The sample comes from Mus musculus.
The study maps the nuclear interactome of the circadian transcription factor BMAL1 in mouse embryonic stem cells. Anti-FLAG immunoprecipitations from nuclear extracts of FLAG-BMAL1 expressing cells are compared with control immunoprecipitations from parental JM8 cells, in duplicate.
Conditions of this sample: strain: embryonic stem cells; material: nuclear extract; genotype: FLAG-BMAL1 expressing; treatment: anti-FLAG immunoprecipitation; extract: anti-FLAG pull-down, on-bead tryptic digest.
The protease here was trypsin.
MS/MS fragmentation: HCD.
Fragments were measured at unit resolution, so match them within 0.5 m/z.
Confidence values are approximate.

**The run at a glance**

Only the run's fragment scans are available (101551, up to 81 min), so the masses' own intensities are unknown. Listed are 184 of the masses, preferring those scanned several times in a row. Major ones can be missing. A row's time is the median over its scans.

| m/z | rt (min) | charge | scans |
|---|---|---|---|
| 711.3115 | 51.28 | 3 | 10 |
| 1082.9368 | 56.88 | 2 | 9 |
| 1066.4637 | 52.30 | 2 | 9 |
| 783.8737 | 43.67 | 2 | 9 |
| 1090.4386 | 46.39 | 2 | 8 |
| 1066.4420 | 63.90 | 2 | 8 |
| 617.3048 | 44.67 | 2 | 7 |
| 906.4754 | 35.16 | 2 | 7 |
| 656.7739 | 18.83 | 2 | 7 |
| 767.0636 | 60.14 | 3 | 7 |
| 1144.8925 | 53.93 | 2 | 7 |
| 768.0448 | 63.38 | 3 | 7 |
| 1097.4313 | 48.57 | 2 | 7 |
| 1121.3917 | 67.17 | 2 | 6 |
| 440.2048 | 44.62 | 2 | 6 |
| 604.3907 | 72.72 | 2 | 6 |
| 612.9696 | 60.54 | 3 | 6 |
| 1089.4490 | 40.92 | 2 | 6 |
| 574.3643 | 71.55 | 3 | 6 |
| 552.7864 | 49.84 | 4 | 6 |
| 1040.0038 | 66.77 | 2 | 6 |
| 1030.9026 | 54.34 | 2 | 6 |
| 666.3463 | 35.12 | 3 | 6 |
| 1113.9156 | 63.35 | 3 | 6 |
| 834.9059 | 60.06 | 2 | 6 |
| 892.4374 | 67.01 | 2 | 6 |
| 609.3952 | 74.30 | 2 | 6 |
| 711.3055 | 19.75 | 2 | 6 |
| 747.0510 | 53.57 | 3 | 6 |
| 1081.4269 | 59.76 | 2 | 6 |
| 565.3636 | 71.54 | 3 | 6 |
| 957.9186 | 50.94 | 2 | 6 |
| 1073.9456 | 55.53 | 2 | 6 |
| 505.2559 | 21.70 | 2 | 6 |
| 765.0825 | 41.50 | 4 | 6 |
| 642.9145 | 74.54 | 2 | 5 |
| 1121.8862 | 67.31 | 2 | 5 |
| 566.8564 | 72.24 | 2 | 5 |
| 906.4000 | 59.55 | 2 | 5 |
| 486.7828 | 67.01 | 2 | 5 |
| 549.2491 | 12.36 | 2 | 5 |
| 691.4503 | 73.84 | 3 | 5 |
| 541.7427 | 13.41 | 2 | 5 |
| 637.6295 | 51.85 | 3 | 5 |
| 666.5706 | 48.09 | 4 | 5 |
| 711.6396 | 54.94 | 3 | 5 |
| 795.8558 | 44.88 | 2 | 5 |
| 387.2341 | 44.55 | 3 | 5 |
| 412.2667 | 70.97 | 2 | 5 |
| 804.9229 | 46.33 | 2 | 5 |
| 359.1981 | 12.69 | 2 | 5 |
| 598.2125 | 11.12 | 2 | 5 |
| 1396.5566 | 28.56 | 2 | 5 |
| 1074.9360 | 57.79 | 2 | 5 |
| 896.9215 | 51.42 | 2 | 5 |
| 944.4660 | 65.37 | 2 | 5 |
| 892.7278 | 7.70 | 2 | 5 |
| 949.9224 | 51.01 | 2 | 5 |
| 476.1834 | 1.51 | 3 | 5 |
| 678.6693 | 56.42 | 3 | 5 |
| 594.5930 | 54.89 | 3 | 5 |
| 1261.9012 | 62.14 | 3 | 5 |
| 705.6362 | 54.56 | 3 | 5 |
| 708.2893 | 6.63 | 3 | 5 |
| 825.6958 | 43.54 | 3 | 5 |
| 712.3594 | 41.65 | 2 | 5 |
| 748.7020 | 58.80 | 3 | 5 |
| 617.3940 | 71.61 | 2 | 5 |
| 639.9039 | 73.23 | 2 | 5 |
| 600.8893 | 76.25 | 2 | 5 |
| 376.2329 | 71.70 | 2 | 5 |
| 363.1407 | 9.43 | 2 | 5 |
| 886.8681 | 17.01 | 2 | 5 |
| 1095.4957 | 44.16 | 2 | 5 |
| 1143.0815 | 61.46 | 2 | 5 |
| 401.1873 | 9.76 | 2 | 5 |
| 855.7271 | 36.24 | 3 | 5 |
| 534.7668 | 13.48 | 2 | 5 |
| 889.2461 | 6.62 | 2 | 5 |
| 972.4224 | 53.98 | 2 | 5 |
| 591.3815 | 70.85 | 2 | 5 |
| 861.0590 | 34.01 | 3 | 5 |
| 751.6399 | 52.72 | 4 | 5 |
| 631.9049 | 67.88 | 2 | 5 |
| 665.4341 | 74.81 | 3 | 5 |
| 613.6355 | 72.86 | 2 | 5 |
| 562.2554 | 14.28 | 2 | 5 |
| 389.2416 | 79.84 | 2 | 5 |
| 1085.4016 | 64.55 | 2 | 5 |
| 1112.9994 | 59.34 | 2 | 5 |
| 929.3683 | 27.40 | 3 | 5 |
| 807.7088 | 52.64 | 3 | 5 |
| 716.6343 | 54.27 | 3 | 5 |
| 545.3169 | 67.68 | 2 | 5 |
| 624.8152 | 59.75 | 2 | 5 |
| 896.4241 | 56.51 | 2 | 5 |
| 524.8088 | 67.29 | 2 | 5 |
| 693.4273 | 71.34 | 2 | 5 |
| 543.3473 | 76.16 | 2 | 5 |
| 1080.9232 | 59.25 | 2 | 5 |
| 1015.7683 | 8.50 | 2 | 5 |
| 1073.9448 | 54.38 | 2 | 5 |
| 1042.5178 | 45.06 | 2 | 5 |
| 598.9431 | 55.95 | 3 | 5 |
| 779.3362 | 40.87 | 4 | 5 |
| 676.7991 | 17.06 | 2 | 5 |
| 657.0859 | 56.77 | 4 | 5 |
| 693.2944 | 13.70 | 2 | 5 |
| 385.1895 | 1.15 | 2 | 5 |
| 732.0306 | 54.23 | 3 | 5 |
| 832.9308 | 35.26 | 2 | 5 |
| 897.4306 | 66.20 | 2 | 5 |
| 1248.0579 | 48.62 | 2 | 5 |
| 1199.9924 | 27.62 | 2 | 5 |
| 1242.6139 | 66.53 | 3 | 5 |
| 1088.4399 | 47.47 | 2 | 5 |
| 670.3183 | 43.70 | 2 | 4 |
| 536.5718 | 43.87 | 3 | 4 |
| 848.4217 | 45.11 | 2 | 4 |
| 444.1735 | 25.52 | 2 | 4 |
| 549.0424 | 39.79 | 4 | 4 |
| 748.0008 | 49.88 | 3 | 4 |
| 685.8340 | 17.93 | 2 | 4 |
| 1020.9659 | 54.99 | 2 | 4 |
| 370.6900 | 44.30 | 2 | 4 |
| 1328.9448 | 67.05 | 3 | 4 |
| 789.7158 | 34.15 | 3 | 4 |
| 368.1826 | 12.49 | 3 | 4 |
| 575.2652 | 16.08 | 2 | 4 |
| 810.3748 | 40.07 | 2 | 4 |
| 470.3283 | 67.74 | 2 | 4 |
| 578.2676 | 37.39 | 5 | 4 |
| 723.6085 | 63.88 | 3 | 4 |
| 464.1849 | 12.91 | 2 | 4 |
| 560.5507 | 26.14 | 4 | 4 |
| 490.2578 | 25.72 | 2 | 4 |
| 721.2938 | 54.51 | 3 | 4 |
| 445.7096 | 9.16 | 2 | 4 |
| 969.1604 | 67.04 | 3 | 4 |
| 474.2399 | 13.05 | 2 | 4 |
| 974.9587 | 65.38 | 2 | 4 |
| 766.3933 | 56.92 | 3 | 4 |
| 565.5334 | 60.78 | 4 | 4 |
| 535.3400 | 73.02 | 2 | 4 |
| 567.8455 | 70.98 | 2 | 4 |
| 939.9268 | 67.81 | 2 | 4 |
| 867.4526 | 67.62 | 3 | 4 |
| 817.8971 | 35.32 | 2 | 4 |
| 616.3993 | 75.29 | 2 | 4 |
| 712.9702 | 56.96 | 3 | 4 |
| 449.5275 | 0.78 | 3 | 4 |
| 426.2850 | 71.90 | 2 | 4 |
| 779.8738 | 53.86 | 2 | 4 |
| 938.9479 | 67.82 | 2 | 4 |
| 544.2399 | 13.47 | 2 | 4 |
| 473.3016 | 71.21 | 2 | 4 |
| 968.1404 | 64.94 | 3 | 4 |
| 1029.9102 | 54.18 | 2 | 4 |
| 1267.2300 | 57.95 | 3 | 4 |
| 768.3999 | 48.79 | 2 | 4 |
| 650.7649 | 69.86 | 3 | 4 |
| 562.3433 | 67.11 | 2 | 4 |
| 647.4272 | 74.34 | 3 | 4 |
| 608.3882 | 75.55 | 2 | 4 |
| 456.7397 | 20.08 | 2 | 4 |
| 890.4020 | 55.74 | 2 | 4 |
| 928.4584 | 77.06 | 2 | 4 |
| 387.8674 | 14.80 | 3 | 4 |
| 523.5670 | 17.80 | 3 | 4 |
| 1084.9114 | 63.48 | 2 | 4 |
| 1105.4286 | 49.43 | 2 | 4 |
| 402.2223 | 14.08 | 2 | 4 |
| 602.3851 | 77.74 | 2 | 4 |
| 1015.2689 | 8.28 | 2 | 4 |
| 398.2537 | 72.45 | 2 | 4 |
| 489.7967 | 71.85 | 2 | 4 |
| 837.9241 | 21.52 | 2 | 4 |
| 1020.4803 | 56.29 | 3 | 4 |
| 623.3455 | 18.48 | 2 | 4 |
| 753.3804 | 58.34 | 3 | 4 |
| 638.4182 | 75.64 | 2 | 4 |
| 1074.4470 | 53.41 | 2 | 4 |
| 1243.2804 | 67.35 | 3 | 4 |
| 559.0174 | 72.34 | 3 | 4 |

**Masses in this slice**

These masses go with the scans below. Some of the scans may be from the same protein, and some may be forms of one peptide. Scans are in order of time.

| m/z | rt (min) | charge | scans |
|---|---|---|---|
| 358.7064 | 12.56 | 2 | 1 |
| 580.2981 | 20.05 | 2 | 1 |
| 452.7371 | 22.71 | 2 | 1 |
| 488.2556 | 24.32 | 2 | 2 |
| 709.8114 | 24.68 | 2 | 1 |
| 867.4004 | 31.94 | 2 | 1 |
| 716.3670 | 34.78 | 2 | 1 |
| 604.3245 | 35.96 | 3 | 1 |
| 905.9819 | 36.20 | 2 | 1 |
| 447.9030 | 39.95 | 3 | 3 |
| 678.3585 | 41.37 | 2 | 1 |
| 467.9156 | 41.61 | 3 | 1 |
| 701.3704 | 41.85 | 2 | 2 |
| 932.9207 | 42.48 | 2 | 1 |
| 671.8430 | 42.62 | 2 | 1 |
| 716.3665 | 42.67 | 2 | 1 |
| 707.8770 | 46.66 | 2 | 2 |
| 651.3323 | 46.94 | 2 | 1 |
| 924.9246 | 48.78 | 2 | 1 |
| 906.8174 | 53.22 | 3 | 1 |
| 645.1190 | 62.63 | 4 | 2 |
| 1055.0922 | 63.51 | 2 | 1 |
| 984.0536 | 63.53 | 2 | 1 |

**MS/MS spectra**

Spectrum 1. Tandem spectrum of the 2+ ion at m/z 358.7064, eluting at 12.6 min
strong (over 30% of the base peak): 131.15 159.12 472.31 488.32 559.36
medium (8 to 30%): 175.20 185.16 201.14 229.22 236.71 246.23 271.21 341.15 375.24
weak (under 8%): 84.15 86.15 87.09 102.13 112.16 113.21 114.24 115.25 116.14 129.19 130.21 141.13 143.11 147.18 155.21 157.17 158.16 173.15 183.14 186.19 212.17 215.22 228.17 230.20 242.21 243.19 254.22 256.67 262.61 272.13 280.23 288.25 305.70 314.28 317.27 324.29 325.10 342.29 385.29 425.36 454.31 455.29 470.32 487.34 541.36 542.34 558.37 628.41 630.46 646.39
Marked peaks: 175.20 y_1 +R, 246.23 y_2 +A, 487.34 y_5 +GLA, 558.37 y_6 +A, 159.12 b_2 +SA, 230.20 b_3 +A, 157.17 y_1-H2O, 228.17 y_2-H2O, 229.22 y_2-NH3, 470.32 y_5-NH3, 541.36 y_6-NH3, 141.13 b_2-H2O, 131.15 a_2, 86.15 imm. L/I
Best match: SAAGLAAR (0.75); else GTAQLAR (0.20)
The fragments do not clearly separate these candidates.
From: Serine/arginine repetitive matrix protein 2 (Srrm2, Q8BTI8), if the peptide is right

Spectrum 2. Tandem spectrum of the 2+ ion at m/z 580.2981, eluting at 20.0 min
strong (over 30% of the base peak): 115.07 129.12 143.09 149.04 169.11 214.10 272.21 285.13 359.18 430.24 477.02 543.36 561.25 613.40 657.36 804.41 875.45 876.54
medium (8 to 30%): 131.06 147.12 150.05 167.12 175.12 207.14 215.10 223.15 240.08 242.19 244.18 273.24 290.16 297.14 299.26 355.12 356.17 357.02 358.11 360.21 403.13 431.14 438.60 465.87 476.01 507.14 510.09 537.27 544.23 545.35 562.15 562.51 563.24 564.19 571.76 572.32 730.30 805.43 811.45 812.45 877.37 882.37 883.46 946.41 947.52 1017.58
Marked peaks: 175.12 y_1 +R, 272.21 y_2 +P, 359.18 y_3 +S, 430.24 y_4 +A, 543.36 y_5 +L, 657.36 y_6 +N, 804.41 y_7 +M[Oxidation], 875.45 y_8 +A, 946.41 y_9 +A, 1017.58 y_10 +A, 143.09 b_2 +AA, 214.10 b_3 +A, 285.13 b_4 +A, 356.17 b_5 +A, 730.30 b_8 +M[Oxidation]NL, 115.07 a_2, 360.21 y_3 13C, 431.14 y_4 13C, 805.43 y_7 13C, 876.54 y_8 13C
Best match: AAAAAM[Oxidation]NLASPR (0.99)
From: Serine/arginine repetitive matrix protein 2 (Srrm2, Q8BTI8)

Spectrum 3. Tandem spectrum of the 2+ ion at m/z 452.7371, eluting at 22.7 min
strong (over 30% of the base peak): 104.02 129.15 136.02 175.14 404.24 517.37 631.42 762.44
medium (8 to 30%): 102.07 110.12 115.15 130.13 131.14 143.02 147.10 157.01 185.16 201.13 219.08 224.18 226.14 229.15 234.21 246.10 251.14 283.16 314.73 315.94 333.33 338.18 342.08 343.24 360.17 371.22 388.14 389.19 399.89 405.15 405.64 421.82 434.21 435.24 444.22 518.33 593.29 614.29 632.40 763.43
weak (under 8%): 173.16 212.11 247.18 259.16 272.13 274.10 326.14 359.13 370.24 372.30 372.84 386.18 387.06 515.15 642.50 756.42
Marked peaks: 175.14 y_1 +R, 333.33 y_3 +SA, 404.24 y_4 +A, 517.37 y_5 +L, 259.16 y_5^2, 631.42 y_6 +N, 762.44 y_7 +M, 143.02 b_2 +AA, 274.10 b_3 +M, 388.14 b_4 +N, 229.15 y_2-NH3, 386.18 y_4-H2O, 372.84 y_7-H2O^2, 370.24 b_4-H2O, 371.22 b_4-NH3, 115.15 a_2, 360.17 a_4, 246.10 y_2 or a_3, 104.02 imm. M, 405.15 y_4 13C, 518.33 y_5 13C, 632.40 y_6 13C, 763.43 y_7 13C
Best match: AAMNLASAR (0.99)
From: Serine/arginine repetitive matrix protein 2 (Srrm2, Q8BTI8)

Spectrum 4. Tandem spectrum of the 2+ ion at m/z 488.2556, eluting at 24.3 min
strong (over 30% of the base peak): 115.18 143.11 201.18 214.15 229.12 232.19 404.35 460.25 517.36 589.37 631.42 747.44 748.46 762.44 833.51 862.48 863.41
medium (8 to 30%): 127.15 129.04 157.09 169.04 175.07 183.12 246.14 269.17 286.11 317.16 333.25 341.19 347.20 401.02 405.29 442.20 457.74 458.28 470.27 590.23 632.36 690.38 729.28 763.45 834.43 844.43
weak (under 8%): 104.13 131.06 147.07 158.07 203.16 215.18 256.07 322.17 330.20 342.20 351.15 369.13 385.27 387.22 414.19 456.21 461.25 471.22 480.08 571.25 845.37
Relative to scan 3, the neutral mass is about 71.04 Da heavier. Shared peaks include that scan's b_2, y_1, y_3, y_4, y_5, y_6 and y_7.
Marked peaks: 175.07 y_1 +R, 246.14 y_2 +A, 333.25 y_3 +S, 404.35 y_4 +A, 517.36 y_5 +L, 631.42 y_6 +N, 762.44 y_7 +M, 833.51 y_8 +A, 143.11 b_2 +AA, 214.15 b_3 +A, 157.09 y_1-H2O, 387.22 y_4-NH3, 442.20 b_5-NH3, 115.18 a_2, 317.16 a_4, 104.13 imm. M, 405.29 y_4 13C, 632.36 y_6 13C, 763.45 y_7 13C, 834.43 y_8 13C
Best match: AAAMNLASAR (0.99)
From: Serine/arginine repetitive matrix protein 2 (Srrm2, Q8BTI8)

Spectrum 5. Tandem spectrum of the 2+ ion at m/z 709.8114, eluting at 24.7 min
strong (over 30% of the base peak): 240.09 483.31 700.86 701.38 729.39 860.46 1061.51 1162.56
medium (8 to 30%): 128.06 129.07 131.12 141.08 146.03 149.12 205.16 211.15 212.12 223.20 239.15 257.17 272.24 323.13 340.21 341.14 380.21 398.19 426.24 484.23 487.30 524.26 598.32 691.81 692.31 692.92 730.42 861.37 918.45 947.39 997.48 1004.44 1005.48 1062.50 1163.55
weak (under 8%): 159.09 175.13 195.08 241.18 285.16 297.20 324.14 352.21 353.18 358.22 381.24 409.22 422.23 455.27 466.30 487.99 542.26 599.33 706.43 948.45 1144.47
Marked peaks: 175.13 y_1 +R, 272.24 y_2 +P, 426.24 y_4 +PG, 483.31 y_5 +G, 598.32 y_6 +D, 729.39 y_7 +M, 860.46 y_8 +M, 947.39 y_9 +S, 1004.44 y_10 +G, 1061.51 y_11 +G, 1162.56 y_12 +T, 257.17 b_2 +QQ, 358.22 b_3 +T, 409.22 y_4-NH3, 466.30 y_5-NH3, 1144.47 y_12-H2O, 239.15 b_2-H2O, 240.09 b_2-NH3, 340.21 b_3-H2O, 341.14 b_3-NH3, 398.19 b_4-NH3, 455.27 b_5-NH3, 542.26 b_6-NH3, 918.45 b_9-H2O, 700.86 prec-H2O^2, 484.23 y_5 13C, 599.33 y_6 13C, 730.42 y_7 13C, 861.37 y_8 13C, 948.45 y_9 13C, 1005.48 y_10 13C, 1062.50 y_11 13C, 1163.55 y_12 13C
Best match: QQTGGSMMDGPGPR (0.99)
From: Serine/arginine repetitive matrix protein 2 (Srrm2, Q8BTI8)

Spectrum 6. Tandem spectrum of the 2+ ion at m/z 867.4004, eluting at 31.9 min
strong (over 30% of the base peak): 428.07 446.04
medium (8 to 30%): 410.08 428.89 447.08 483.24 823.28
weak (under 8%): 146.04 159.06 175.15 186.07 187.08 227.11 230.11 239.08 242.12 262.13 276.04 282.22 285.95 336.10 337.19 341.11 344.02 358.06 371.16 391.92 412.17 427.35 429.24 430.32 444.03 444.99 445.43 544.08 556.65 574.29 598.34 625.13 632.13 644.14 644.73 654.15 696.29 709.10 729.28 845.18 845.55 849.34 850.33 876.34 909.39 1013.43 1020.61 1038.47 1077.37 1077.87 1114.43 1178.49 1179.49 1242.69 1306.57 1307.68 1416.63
Compared with scan 5, this peptide measures about 315.18 Da heavier. Recurring here: that scan's y_1, y_5, y_6 and y_7.
Marked peaks: 175.15 y_1 +R, 483.24 y_5, 598.34 y_6 +D, 729.28 y_7 +M, 1077.37 y_11, 1178.49 y_12 +T, 1306.57 y_13 +Q, 187.08 b_2 +SV, 428.07 b_4 +LQ, 282.22 b_3-H2O, 410.08 b_4-H2O, 696.29 b_7-H2O, 159.06 a_2, 428.89 b_4 13C, 1179.49 y_12 13C, 1307.68 y_13 13C
Best match: SVLQQTGGSM[Oxidation]MDGPGPR (0.90); else SVLQQTGGSMM[Oxidation]DGPGPR (0.10)
The peaks do not settle the modification site.
From: Serine/arginine repetitive matrix protein 2 (Srrm2, Q8BTI8)

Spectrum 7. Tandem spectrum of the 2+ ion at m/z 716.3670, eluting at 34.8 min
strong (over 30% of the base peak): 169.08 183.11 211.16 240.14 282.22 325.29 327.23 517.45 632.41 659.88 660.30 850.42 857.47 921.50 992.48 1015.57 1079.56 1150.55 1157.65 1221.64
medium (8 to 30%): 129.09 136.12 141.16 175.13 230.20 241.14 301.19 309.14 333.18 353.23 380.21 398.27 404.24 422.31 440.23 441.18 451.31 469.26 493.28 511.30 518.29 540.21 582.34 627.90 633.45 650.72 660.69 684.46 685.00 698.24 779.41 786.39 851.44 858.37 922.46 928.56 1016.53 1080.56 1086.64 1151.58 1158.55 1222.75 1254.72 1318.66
Compared with scan 4, this peptide measures about 456.22 Da heavier. Recurring here: scan 4's y_1, y_3, y_4 and y_5.
Marked peaks: 175.13 y_1 +R, 333.18 y_3 +SA, 404.24 y_4 +A, 517.45 y_5 +L, 632.41 y_6 +N[Deamidated], 779.41 y_7 +M[Oxidation], 850.42 y_8 +A, 921.50 y_9 +A, 992.48 y_10 +A, 1079.56 y_11 +S, 540.21 y_11^2, 1150.55 y_12 +A, 1221.64 y_13 +A, 1318.66 y_14 +P, 659.88 y_14^2, 211.16 b_2 +IP, 282.22 b_3 +A, 353.23 b_4 +A, 440.23 b_5 +S, 511.30 b_6 +A, 582.34 b_7 +A, 422.31 b_5-H2O, 493.28 b_6-H2O, 183.11 a_2, 325.29 a_4, 518.29 y_5 13C, 633.45 y_6 13C, 851.44 y_8 13C, 922.46 y_9 13C, 1080.56 y_11 13C, 1151.58 y_12 13C, 1222.75 y_13 13C
Best match: IPAASAAAM[Oxidation]N[Deamidated]LASAR (0.98)
From: Serine/arginine repetitive matrix protein 2 (Srrm2, Q8BTI8)

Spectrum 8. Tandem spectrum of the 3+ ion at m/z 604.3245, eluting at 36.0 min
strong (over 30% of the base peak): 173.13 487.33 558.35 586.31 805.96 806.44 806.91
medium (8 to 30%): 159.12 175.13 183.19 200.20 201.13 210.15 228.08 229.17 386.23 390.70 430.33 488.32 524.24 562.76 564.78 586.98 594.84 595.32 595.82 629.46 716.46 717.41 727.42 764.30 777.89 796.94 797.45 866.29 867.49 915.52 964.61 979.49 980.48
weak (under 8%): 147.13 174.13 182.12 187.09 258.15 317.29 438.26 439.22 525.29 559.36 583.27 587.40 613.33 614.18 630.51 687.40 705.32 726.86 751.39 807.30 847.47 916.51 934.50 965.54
Marked peaks: 175.13 y_1 +R, 317.29 y_3 +AA, 159.12 y_3^2, 430.33 y_4 +L, 487.33 y_5 +G, 558.35 y_6 +A, 629.46 y_7 +A, 716.46 y_8 +S, 847.47 y_9 +M, 934.50 y_10 +S, 564.78 y_12^2 +PP, 613.33 y_13^2 +P, 726.86 y_15^2 +AR, 777.89 y_16^2 +T, 805.96 y_17^2 +G, 201.13 b_2 +SL, 258.15 b_3 +G, 586.31 b_6 +TAR, 390.70 b_8^2 +PP, 439.22 b_9^2 +P, 964.61 b_10 +S, 228.08 y_2-H2O, 796.94 y_17-H2O^2, 183.19 b_2-H2O, 173.13 a_2, 488.32 y_5 13C, 559.36 y_6 13C, 630.51 y_7 13C, 717.41 y_8 13C, 965.54 b_10 13C
Best match: SLGTARPPPSMSAAGLAAR (0.99)
From: Serine/arginine repetitive matrix protein 2 (Srrm2, Q8BTI8)

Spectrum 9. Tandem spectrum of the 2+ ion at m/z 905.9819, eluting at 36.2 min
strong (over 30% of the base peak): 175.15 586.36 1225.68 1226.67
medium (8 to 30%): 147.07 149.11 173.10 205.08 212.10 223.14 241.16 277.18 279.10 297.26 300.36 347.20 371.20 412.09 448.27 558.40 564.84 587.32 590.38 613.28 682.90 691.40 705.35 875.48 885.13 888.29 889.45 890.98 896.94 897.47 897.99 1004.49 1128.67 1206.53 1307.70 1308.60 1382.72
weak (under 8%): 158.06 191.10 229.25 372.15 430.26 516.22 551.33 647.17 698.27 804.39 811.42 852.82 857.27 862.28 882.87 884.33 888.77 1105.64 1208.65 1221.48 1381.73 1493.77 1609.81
Same neutral mass as scan 8, at another charge and at about the same time. Recurring here: that scan's b_6, y_1, y_6, y_12^2 and y_13^2.
Marked peaks: 175.15 y_1 +R, 558.40 y_6, 516.22 y_11^2, 1128.67 y_12 +P, 564.84 y_12^2, 1225.68 y_13 +P, 613.28 y_13^2, 586.36 b_6, 158.06 y_1-NH3, 229.25 y_2-NH3, 1208.65 y_13-NH3, 241.16 b_3-NH3, 1307.70 b_14-NH3, 173.10 a_2, 691.40 y_14^2 or b_15^2, 896.94 prec-H2O^2, 587.32 b_6 13C, 1226.67 y_13 13C, 1308.60 b_14-NH3 13C
Best match: SLGTARPPPSMSAAGLAAR (0.90)
From: Serine/arginine repetitive matrix protein 2 (Srrm2, Q8BTI8)

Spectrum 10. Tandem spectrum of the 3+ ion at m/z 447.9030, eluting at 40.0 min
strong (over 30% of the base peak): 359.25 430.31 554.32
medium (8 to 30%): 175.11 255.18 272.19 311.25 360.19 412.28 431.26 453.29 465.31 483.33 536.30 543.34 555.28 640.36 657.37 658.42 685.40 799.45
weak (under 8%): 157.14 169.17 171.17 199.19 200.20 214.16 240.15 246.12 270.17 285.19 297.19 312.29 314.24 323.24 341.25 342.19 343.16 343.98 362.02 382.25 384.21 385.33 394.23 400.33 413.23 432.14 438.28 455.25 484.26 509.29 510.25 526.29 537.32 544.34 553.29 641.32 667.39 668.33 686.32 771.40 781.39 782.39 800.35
Relative to scan 2, this peptide measures about 182.11 Da heavier. Recurring here: scan 2's y_1, y_2, y_3, y_4, y_5 and y_6.
Marked peaks: 175.11 y_1 +R, 272.19 y_2 +P, 359.25 y_3 +S, 430.31 y_4 +A, 543.34 y_5 +L, 657.37 y_6 +N, 199.19 b_2 +TP, 270.17 b_3 +A, 412.28 b_5 +AA, 483.33 b_6 +A, 554.32 b_7 +A, 685.40 b_8 +M, 799.45 b_9 +N, 157.14 y_1-H2O, 255.18 y_2-NH3, 640.36 y_6-NH3, 323.24 b_4-H2O, 394.23 b_5-H2O, 465.31 b_6-H2O, 667.39 b_8-H2O, 781.39 b_9-H2O, 360.19 y_3 13C, 431.26 y_4 13C, 484.26 b_6 13C, 544.34 y_5 13C, 555.28 b_7 13C, 641.32 y_6-NH3 13C, 658.42 y_6 13C, 686.32 b_8 13C, 800.35 b_9 13C
Best match: TPAAAAAMNLASPR (0.99)
From: Serine/arginine repetitive matrix protein 2 (Srrm2, Q8BTI8)

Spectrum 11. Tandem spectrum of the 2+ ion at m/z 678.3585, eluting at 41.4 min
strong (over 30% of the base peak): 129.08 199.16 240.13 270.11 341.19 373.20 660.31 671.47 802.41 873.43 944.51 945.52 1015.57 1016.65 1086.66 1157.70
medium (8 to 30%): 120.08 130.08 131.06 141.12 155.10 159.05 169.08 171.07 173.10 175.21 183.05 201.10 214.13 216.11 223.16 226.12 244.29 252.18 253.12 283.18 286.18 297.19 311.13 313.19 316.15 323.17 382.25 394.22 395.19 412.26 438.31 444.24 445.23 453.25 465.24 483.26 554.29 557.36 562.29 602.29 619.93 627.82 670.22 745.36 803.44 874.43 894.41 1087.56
Against scan 10, the neutral mass is about 14.02 Da heavier. Recurring here: scan 10's b_2, b_3, b_5, b_6 and b_7. Moved by the same mass: that scan's y_2 to 286.18, y_3 to 373.20, y_4 to 444.24, y_5 to 557.36, y_6 to 671.47.
Marked peaks: 286.18 y_2 +PR[Methyl], 373.20 y_3 +S, 444.24 y_4 +A, 557.36 y_5 +L, 671.47 y_6 +N, 802.41 y_7 +M, 873.43 y_8 +A, 944.51 y_9 +A, 1015.57 y_10 +A, 1086.66 y_11 +A, 1157.70 y_12 +A, 627.82 y_13^2 +P, 199.16 b_2 +TP, 270.11 b_3 +A, 341.19 b_4 +A, 412.26 b_5 +A, 483.26 b_6 +A, 554.29 b_7 +A, 252.18 b_3-H2O, 323.17 b_4-H2O, 394.22 b_5-H2O, 465.24 b_6-H2O, 894.41 b_10-H2O, 313.19 a_4, 171.07 a_2 or y_1-H2O, 803.44 y_7 13C, 874.43 y_8 13C, 945.52 y_9 13C, 1016.65 y_10 13C, 1087.56 y_11 13C
Best match: TPAAAAAMNLASPR[Methyl] (0.75)
From: Serine/arginine repetitive matrix protein 2 (Srrm2, Q8BTI8), if the peptide is right

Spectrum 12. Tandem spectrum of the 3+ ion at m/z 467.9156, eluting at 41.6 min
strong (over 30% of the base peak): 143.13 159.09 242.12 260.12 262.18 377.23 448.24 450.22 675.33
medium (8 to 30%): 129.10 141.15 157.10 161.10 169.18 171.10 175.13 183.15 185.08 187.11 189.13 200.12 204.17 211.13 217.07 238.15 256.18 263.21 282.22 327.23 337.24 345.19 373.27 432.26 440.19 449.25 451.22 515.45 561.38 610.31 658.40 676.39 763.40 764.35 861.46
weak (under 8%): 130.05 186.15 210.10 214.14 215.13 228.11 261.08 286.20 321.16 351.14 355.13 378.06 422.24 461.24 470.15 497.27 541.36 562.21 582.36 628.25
Marked peaks: 175.13 y_1 +R, 262.18 y_2 +S, 377.23 y_3 +D, 448.24 y_4 +A, 561.38 y_5 +L, 675.33 y_6 +N, 861.46 y_8 +SV, 515.45 y_10^2 +PA, 189.13 b_2 +TS, 260.12 b_3 +A, 373.27 b_4 +I, 470.15 b_5 +P, 541.36 b_6 +A, 628.25 b_7 +S, 157.10 y_1-H2O, 422.24 y_8-H2O^2, 171.10 b_2-H2O, 242.12 b_3-H2O, 610.31 b_7-H2O, 161.10 a_2, 378.06 y_3 13C, 562.21 y_5 13C, 676.39 y_6 13C
Best match: TSAIPASVNLADSR (0.99)
From: Serine/arginine repetitive matrix protein 2 (Srrm2, Q8BTI8)

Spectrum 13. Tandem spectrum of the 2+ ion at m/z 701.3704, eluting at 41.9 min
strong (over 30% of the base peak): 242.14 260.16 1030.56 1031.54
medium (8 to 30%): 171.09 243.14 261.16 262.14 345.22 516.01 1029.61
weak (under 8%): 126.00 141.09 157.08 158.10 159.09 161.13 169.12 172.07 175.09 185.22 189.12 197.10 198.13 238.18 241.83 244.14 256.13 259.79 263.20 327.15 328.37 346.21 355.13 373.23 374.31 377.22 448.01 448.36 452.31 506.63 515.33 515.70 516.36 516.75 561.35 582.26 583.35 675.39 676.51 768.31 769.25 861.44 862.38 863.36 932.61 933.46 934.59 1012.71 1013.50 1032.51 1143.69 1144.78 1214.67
The same neutral mass as scan 12, at another charge and at about the same time. Shared peaks include that scan's b_3, b_4, y_2, y_3, y_5, y_6, y_8 and y_10^2.
Marked peaks: 262.14 y_2 +SR, 377.22 y_3 +D, 561.35 y_5 +LA, 675.39 y_6 +N, 861.44 y_8 +SV, 932.61 y_9 +A, 1029.61 y_10 +P, 515.33 y_10^2, 189.12 b_2 +TS, 260.16 b_3 +A, 373.23 b_4 +I, 157.08 y_1-H2O, 171.09 b_2-H2O, 242.14 b_3-H2O, 355.13 b_4-H2O, 452.31 b_5-H2O, 161.13 a_2, 345.22 a_4
Best match: TSAIPASVNLADSR (0.99)
From: Serine/arginine repetitive matrix protein 2 (Srrm2, Q8BTI8)

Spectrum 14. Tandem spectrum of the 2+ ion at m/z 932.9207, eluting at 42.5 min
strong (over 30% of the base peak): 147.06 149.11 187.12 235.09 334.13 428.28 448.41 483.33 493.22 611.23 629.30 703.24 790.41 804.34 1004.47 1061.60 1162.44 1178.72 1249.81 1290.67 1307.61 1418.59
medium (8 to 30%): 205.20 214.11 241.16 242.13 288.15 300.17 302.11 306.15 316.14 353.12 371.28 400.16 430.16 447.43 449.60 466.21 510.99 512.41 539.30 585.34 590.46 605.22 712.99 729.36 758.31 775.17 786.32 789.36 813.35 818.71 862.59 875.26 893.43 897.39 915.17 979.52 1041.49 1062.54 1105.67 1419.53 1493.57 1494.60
Compared with scan 5, this peptide measures about 446.22 Da heavier. The peaks in common include that scan's y_5, y_7, y_10, y_11 and y_12. Shifted by that mass: scan 5's b_2 to 703.24 (b_6 here), b_3 to 804.34 (b_7 here).
Marked peaks: 483.33 y_5, 729.36 y_7 +MD, 1004.47 y_10 +GSM, 1061.60 y_11 +G, 1162.44 y_12 +T, 1290.67 y_13 +Q, 1418.59 y_14 +Q, 235.09 b_2 +M[Oxidation]S, 334.13 b_3 +V, 447.43 b_4 +L, 703.24 b_6 +QQ, 804.34 b_7 +T, 466.21 y_5-NH3, 316.14 b_3-H2O, 786.32 b_7-H2O, 306.15 a_3, 1062.54 y_11 13C, 1419.53 y_14 13C
Best match: M[Oxidation]SVLQQTGGSMMDGPGPR (0.99)
From: Serine/arginine repetitive matrix protein 2 (Srrm2, Q8BTI8)

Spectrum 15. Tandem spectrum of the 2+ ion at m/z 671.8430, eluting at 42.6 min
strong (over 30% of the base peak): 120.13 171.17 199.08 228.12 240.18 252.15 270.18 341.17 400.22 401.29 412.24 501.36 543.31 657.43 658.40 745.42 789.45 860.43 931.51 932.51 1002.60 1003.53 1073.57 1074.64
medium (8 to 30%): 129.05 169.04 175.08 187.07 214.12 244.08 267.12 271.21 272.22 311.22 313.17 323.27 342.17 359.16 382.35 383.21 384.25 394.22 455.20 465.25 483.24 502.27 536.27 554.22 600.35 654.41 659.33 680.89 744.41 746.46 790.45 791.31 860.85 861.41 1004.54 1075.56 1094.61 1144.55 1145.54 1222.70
Relative to scan 10, the neutral mass is about 0.98 Da heavier. Recurring here: that scan's b_3, b_5, b_6, b_7, y_1, y_2, y_3 and y_5.
Marked peaks: 175.08 y_1 +R, 272.22 y_2 +P, 359.16 y_3 +S, 543.31 y_5 +LA, 658.40 y_6 +N[Deamidated], 789.45 y_7 +M, 860.43 y_8 +A, 931.51 y_9 +A, 1002.60 y_10 +A, 1073.57 y_11 +A, 1144.55 y_12 +A, 199.08 b_2 +TP, 270.18 b_3 +A, 341.17 b_4 +A, 412.24 b_5 +A, 483.24 b_6 +A, 554.22 b_7 +A, 252.15 b_3-H2O, 323.27 b_4-H2O, 394.22 b_5-H2O, 465.25 b_6-H2O, 536.27 b_7-H2O, 171.17 a_2, 313.17 a_4, 384.25 a_5, 455.20 a_6, 659.33 y_6 13C, 790.45 y_7 13C, 932.51 y_9 13C, 1003.53 y_10 13C, 1074.64 y_11 13C, 1145.54 y_12 13C
Best match: TPAAAAAMN[Deamidated]LASPR (0.98)
From: Serine/arginine repetitive matrix protein 2 (Srrm2, Q8BTI8)

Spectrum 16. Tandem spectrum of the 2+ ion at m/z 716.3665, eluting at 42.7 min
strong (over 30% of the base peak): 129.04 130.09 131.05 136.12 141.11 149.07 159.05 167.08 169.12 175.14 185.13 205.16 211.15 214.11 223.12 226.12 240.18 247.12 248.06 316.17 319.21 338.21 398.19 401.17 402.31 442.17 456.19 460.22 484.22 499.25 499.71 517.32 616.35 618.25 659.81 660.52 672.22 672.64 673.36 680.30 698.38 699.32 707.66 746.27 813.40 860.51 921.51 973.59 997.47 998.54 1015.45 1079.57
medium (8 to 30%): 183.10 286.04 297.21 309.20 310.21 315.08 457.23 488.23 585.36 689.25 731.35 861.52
Same precursor as scan 7, but 8 min later. Shared peaks include scan 7's b_2, y_1, y_5, y_9, y_11 and y_14^2.
Marked peaks: 175.14 y_1 +R, 517.32 y_5, 921.51 y_9, 1079.57 y_11 +SA, 659.81 y_14^2 +PAA, 211.15 b_2 +IP, 315.08 y_3-H2O, 183.10 a_2, 707.66 prec-H2O^2
Best match: IPAASAAAM[Oxidation]N[Deamidated]LASAR (0.60)
From: Serine/arginine repetitive matrix protein 2 (Srrm2, Q8BTI8), if the peptide is right

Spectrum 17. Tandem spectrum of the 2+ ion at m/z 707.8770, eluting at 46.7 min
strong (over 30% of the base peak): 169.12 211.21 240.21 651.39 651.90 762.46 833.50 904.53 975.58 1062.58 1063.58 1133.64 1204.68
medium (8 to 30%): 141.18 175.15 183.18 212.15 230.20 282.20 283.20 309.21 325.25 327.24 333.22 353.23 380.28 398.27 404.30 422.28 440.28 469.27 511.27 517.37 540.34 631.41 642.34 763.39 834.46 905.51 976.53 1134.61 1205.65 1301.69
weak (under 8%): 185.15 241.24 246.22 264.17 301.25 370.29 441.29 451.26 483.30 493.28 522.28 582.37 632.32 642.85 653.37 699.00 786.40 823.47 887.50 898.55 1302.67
Against scan 4, this peptide measures about 439.24 Da heavier. Recurring here: that scan's y_1, y_2, y_3, y_4, y_5, y_6, y_7 and y_8. Shifted by that mass: that scan's b_2 to 582.37 (b_7 here), b_3 to 653.37 (b_8 here).
Marked peaks: 175.15 y_1 +R, 246.22 y_2 +A, 333.22 y_3 +S, 404.30 y_4 +A, 517.37 y_5 +L, 631.41 y_6 +N, 762.46 y_7 +M, 833.50 y_8 +A, 904.53 y_9 +A, 975.58 y_10 +A, 1062.58 y_11 +S, 1133.64 y_12 +A, 1204.68 y_13 +A, 1301.69 y_14 +P, 651.39 y_14^2, 211.21 b_2 +IP, 282.20 b_3 +A, 353.23 b_4 +A, 440.28 b_5 +S, 511.27 b_6 +A, 582.37 b_7 +A, 653.37 b_8 +A, 898.55 b_10 +MN, 887.50 y_9-NH3, 642.34 y_14-H2O^2, 264.17 b_3-H2O, 422.28 b_5-H2O, 493.28 b_6-H2O, 183.18 a_2, 325.25 a_4, 483.30 a_6, 699.00 prec-H2O^2, 632.32 y_6 13C, 763.39 y_7 13C, 834.46 y_8 13C, 905.51 y_9 13C, 976.53 y_10 13C, 1063.58 y_11 13C, 1134.61 y_12 13C, 1205.65 y_13 13C, 1302.67 y_14 13C
Best match: IPAASAAAMNLASAR (0.99)
From: Serine/arginine repetitive matrix protein 2 (Srrm2, Q8BTI8)

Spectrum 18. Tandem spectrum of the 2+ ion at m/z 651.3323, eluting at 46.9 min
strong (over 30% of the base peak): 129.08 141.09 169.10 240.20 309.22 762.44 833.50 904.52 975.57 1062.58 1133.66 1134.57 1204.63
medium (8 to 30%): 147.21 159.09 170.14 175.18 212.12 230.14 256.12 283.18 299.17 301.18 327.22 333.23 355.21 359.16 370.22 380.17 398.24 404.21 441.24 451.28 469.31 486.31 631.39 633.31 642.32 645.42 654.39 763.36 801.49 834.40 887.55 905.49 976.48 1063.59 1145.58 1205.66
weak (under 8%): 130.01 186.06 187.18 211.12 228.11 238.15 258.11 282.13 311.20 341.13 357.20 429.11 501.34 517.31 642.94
Relative to scan 17, the neutral mass is about 113.09 Da lighter. The peaks in common include scan 17's y_6, y_7, y_8, y_9, y_10, y_11, y_12 and y_13. Shifted by that mass: that scan's b_3 to 169.10 (b_2 here), b_4 to 240.20 (b_3 here), b_5 to 327.22 (b_4 here), b_6 to 398.24 (b_5 here), b_7 to 469.31 (b_6 here).
Marked peaks: 175.18 y_1 +R, 333.23 y_3 +SA, 404.21 y_4 +A, 517.31 y_5 +L, 631.39 y_6 +N, 762.44 y_7 +M, 833.50 y_8 +A, 904.52 y_9 +A, 975.57 y_10 +A, 1062.58 y_11 +S, 1133.66 y_12 +A, 1204.63 y_13 +A, 169.10 b_2 +PA, 240.20 b_3 +A, 327.22 b_4 +S, 398.24 b_5 +A, 469.31 b_6 +A, 228.11 y_2-H2O, 887.55 y_9-NH3, 309.22 b_4-H2O, 380.17 b_5-H2O, 451.28 b_6-H2O, 141.09 a_2, 212.12 a_3, 299.17 a_4, 370.22 a_5, 441.24 a_6, 642.32 prec-H2O^2, 763.36 y_7 13C, 834.40 y_8 13C, 905.49 y_9 13C, 976.48 y_10 13C, 1063.59 y_11 13C, 1134.57 y_12 13C, 1205.66 y_13 13C
Best match: PAASAAAMNLASAR (0.99)
From: Serine/arginine repetitive matrix protein 2 (Srrm2, Q8BTI8)

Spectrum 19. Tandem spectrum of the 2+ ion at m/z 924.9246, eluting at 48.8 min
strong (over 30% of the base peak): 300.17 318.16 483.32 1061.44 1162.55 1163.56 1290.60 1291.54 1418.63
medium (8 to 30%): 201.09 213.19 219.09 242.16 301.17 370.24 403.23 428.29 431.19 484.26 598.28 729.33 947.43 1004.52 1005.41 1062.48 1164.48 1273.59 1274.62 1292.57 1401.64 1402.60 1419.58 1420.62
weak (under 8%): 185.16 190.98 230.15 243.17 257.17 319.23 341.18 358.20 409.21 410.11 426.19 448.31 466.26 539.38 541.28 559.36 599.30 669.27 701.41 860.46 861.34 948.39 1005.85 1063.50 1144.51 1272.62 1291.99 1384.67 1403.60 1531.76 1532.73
Against scan 14, the neutral mass is about 15.99 Da lighter. Recurring here: scan 14's y_5, y_7, y_10, y_11, y_12, y_13 and y_14. Moved by the same mass: that scan's b_2 to 219.09, b_3 to 318.16, b_4 to 431.19.
Marked peaks: 426.19 y_4, 483.32 y_5 +G, 598.28 y_6 +D, 729.33 y_7 +M, 860.46 y_8 +M, 947.43 y_9 +S, 1004.52 y_10 +G, 1061.44 y_11 +G, 1162.55 y_12 +T, 1290.60 y_13 +Q, 1418.63 y_14 +Q, 1531.76 y_15 +L, 219.09 b_2 +MS, 318.16 b_3 +V, 431.19 b_4 +L, 559.36 b_5 +Q, 409.21 y_4-NH3, 466.26 y_5-NH3, 1144.51 y_12-H2O, 1272.62 y_13-H2O, 1273.59 y_13-NH3, 1401.64 y_14-NH3, 201.09 b_2-H2O, 300.17 b_3-H2O, 541.28 b_5-H2O, 669.27 b_6-H2O, 190.98 a_2, 403.23 a_4, 484.26 y_5 13C, 948.39 y_9 13C, 1005.41 y_10 13C, 1062.48 y_11 13C, 1163.56 y_12 13C, 1274.62 y_13-NH3 13C, 1291.54 y_13 13C, 1402.60 y_14-NH3 13C, 1419.58 y_14 13C, 1532.73 y_15 13C
Best match: MSVLQQTGGSMMDGPGPR (0.99)
From: Serine/arginine repetitive matrix protein 2 (Srrm2, Q8BTI8)

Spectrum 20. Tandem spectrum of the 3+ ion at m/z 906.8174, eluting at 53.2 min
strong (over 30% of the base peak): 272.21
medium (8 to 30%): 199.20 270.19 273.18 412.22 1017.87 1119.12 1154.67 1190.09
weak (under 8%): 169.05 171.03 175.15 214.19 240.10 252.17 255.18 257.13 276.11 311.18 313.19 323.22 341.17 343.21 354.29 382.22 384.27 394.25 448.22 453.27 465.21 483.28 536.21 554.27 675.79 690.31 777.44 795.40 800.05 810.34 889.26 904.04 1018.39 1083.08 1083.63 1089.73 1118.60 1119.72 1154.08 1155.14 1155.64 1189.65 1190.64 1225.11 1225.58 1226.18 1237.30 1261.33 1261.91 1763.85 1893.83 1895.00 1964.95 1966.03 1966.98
Marked peaks: no ion series assigned
Best match: unidentified

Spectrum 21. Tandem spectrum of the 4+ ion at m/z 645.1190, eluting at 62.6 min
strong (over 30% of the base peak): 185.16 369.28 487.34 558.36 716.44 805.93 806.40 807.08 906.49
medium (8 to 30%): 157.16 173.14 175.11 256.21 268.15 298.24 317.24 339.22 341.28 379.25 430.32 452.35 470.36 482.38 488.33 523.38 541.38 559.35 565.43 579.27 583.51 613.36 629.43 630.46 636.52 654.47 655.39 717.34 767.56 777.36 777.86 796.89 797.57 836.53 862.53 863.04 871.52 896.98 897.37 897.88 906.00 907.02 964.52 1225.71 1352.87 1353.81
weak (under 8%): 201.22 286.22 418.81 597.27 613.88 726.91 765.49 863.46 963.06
Relative to scan 8, the neutral mass is about 766.50 Da heavier. Shared peaks include that scan's y_4, y_5, y_6, y_7, y_8, y_13^2, y_15^2 and y_17^2. Shifted by that mass: that scan's b_6 to 1352.87 (b_14 here).
Marked peaks: 175.11 y_1 +R, 317.24 y_3 +AA, 430.32 y_4 +L, 487.34 y_5 +G, 558.36 y_6 +A, 629.43 y_7 +A, 716.44 y_8 +S, 1225.71 y_13, 613.36 y_13^2, 726.91 y_15^2 +AR, 777.36 y_16^2 +T, 806.40 y_17^2 +G, 862.53 y_18^2 +L, 906.00 y_19^2 +S, 185.16 b_2 +IA, 298.24 b_3 +L, 369.28 b_4 +A, 482.38 b_5 +L, 583.51 b_6 +T, 654.47 b_7 +A, 767.56 b_8 +I, 1352.87 b_14, 470.36 y_5-NH3, 541.38 y_6-NH3, 896.98 y_19-H2O^2, 565.43 b_6-H2O, 836.53 b_9-H2O, 341.28 a_4, 157.16 a_2 or y_1-H2O, 488.33 y_5 13C, 559.35 y_6 13C, 630.46 y_7 13C, 655.39 b_7 13C, 717.34 y_8 13C, 1353.81 b_14 13C
Best match: IALALTAISLGTARPPPSMSAAGLAAR (0.99)
From: Serine/arginine repetitive matrix protein 2 (Srrm2, Q8BTI8)

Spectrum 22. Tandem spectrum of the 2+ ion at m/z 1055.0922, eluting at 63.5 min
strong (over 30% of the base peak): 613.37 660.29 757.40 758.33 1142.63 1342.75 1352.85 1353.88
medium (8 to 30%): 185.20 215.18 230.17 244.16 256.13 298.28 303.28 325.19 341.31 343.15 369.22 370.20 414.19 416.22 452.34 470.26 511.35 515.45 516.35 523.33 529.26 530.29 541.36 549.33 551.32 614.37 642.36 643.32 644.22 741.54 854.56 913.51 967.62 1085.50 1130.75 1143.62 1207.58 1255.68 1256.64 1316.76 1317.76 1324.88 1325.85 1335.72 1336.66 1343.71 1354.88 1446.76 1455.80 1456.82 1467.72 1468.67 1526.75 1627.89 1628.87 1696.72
Against scan 21, this peptide measures about 468.28 Da lighter. Shared peaks include scan 21's b_2, b_3, b_4 and b_14. Moved by the same mass: that scan's y_13 to 757.40 (y_8 here).
Marked peaks: 660.29 y_7, 757.40 y_8 +P, 913.51 y_9 +R, 1085.50 y_11 +TA, 1142.63 y_12 +G, 1255.68 y_13 +L, 1342.75 y_14 +S, 1455.80 y_15 +I, 1526.75 y_16 +A, 1627.89 y_17 +T, 185.20 b_2 +IA, 298.28 b_3 +L, 369.22 b_4 +A, 854.56 b_9, 967.62 b_10 +L, 1352.85 b_14, 230.17 y_3-H2O, 642.36 y_7-H2O, 341.31 a_4, 1324.88 a_14, 758.33 y_8 13C, 1143.62 y_12 13C, 1256.64 y_13 13C, 1343.71 y_14 13C, 1353.88 b_14 13C, 1456.82 y_15 13C, 1628.87 y_17 13C
Best match: IALALTAISLGTARPPPSMSAA (0.99)
From: Serine/arginine repetitive matrix protein 2 (Srrm2, Q8BTI8)

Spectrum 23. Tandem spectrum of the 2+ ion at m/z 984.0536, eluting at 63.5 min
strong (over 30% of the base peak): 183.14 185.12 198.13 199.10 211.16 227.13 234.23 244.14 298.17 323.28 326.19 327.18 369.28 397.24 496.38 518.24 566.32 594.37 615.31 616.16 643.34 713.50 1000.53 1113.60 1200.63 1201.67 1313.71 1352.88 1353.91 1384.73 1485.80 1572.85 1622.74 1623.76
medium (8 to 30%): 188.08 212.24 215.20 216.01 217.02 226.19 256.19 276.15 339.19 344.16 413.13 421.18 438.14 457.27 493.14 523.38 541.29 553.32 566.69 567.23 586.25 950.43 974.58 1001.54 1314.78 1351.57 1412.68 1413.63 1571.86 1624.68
Compared with scan 22, this peptide measures about 142.08 Da lighter. Recurring here: that scan's b_2, b_3, b_4 and b_14. Moved by the same mass: that scan's y_7 to 518.24 (y_5 here), y_8 to 615.31 (y_6 here), y_12 to 1000.53 (y_10 here), y_13 to 1113.60 (y_11 here), y_14 to 1200.63 (y_12 here).
Marked peaks: 421.18 y_4, 518.24 y_5 +P, 615.31 y_6 +P, 1000.53 y_10, 1113.60 y_11 +L, 1200.63 y_12 +S, 1313.71 y_13 +I, 1384.73 y_14 +A, 1485.80 y_15 +T, 185.12 b_2 +IA, 298.17 b_3 +L, 369.28 b_4 +A, 1352.88 b_14, 616.16 y_6 13C, 1001.54 y_10 13C, 1201.67 y_12 13C, 1314.78 y_13 13C, 1353.91 b_14 13C
Best match: IALALTAISLGTARPPPSMS (0.99)
From: Serine/arginine repetitive matrix protein 2 (Srrm2, Q8BTI8)

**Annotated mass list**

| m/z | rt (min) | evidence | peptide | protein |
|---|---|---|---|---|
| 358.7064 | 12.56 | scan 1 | SAAGLAAR (uncertain) | Srrm2, if the peptide is right |
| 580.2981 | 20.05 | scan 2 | AAAAAM[Oxidation]NLASPR | Srrm2 |
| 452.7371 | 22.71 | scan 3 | AAMNLASAR | Srrm2 |
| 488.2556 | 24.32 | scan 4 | AAAMNLASAR | Srrm2 |
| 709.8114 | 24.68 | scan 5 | QQTGGSMMDGPGPR | Srrm2 |
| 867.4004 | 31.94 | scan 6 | SVLQQTGGSM[Oxidation]MDGPGPR (site uncertain) | Srrm2 |
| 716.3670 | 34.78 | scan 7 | IPAASAAAM[Oxidation]N[Deamidated]LASAR | Srrm2 |
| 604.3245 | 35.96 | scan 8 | SLGTARPPPSMSAAGLAAR | Srrm2 |
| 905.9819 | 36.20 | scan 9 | SLGTARPPPSMSAAGLAAR | Srrm2 |
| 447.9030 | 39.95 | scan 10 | TPAAAAAMNLASPR | Srrm2 |
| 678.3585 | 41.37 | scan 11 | TPAAAAAMNLASPR[Methyl] (uncertain) | Srrm2, if the peptide is right |
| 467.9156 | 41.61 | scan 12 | TSAIPASVNLADSR | Srrm2 |
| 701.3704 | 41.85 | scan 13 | TSAIPASVNLADSR | Srrm2 |
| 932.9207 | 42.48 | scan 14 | M[Oxidation]SVLQQTGGSMMDGPGPR | Srrm2 |
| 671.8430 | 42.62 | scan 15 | TPAAAAAMN[Deamidated]LASPR | Srrm2 |
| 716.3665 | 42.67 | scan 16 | IPAASAAAM[Oxidation]N[Deamidated]LASAR (uncertain) | Srrm2, if the peptide is right |
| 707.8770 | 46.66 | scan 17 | IPAASAAAMNLASAR | Srrm2 |
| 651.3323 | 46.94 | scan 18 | PAASAAAMNLASAR | Srrm2 |
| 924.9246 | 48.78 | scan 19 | MSVLQQTGGSMMDGPGPR | Srrm2 |
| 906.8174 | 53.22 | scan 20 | no label | - |
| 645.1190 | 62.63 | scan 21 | IALALTAISLGTARPPPSMSAAGLAAR | Srrm2 |
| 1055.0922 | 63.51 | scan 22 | IALALTAISLGTARPPPSMSAA | Srrm2 |
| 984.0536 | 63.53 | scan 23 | IALALTAISLGTARPPPSMS | Srrm2 |

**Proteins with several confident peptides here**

- Scans 2, 3, 4, 5, 6, 7, 8, 9, 10, 12, 13, 14, 15, 17, 18, 19, 21, 22 and 23: 14 peptides of Serine/arginine repetitive matrix protein 2 (Srrm2, Q8BTI8). These scans cover residues 2098-2115, 2133-2159 and 2184-2226 of its 2703 residues. Scans 1, 11 and 16 may belong here too.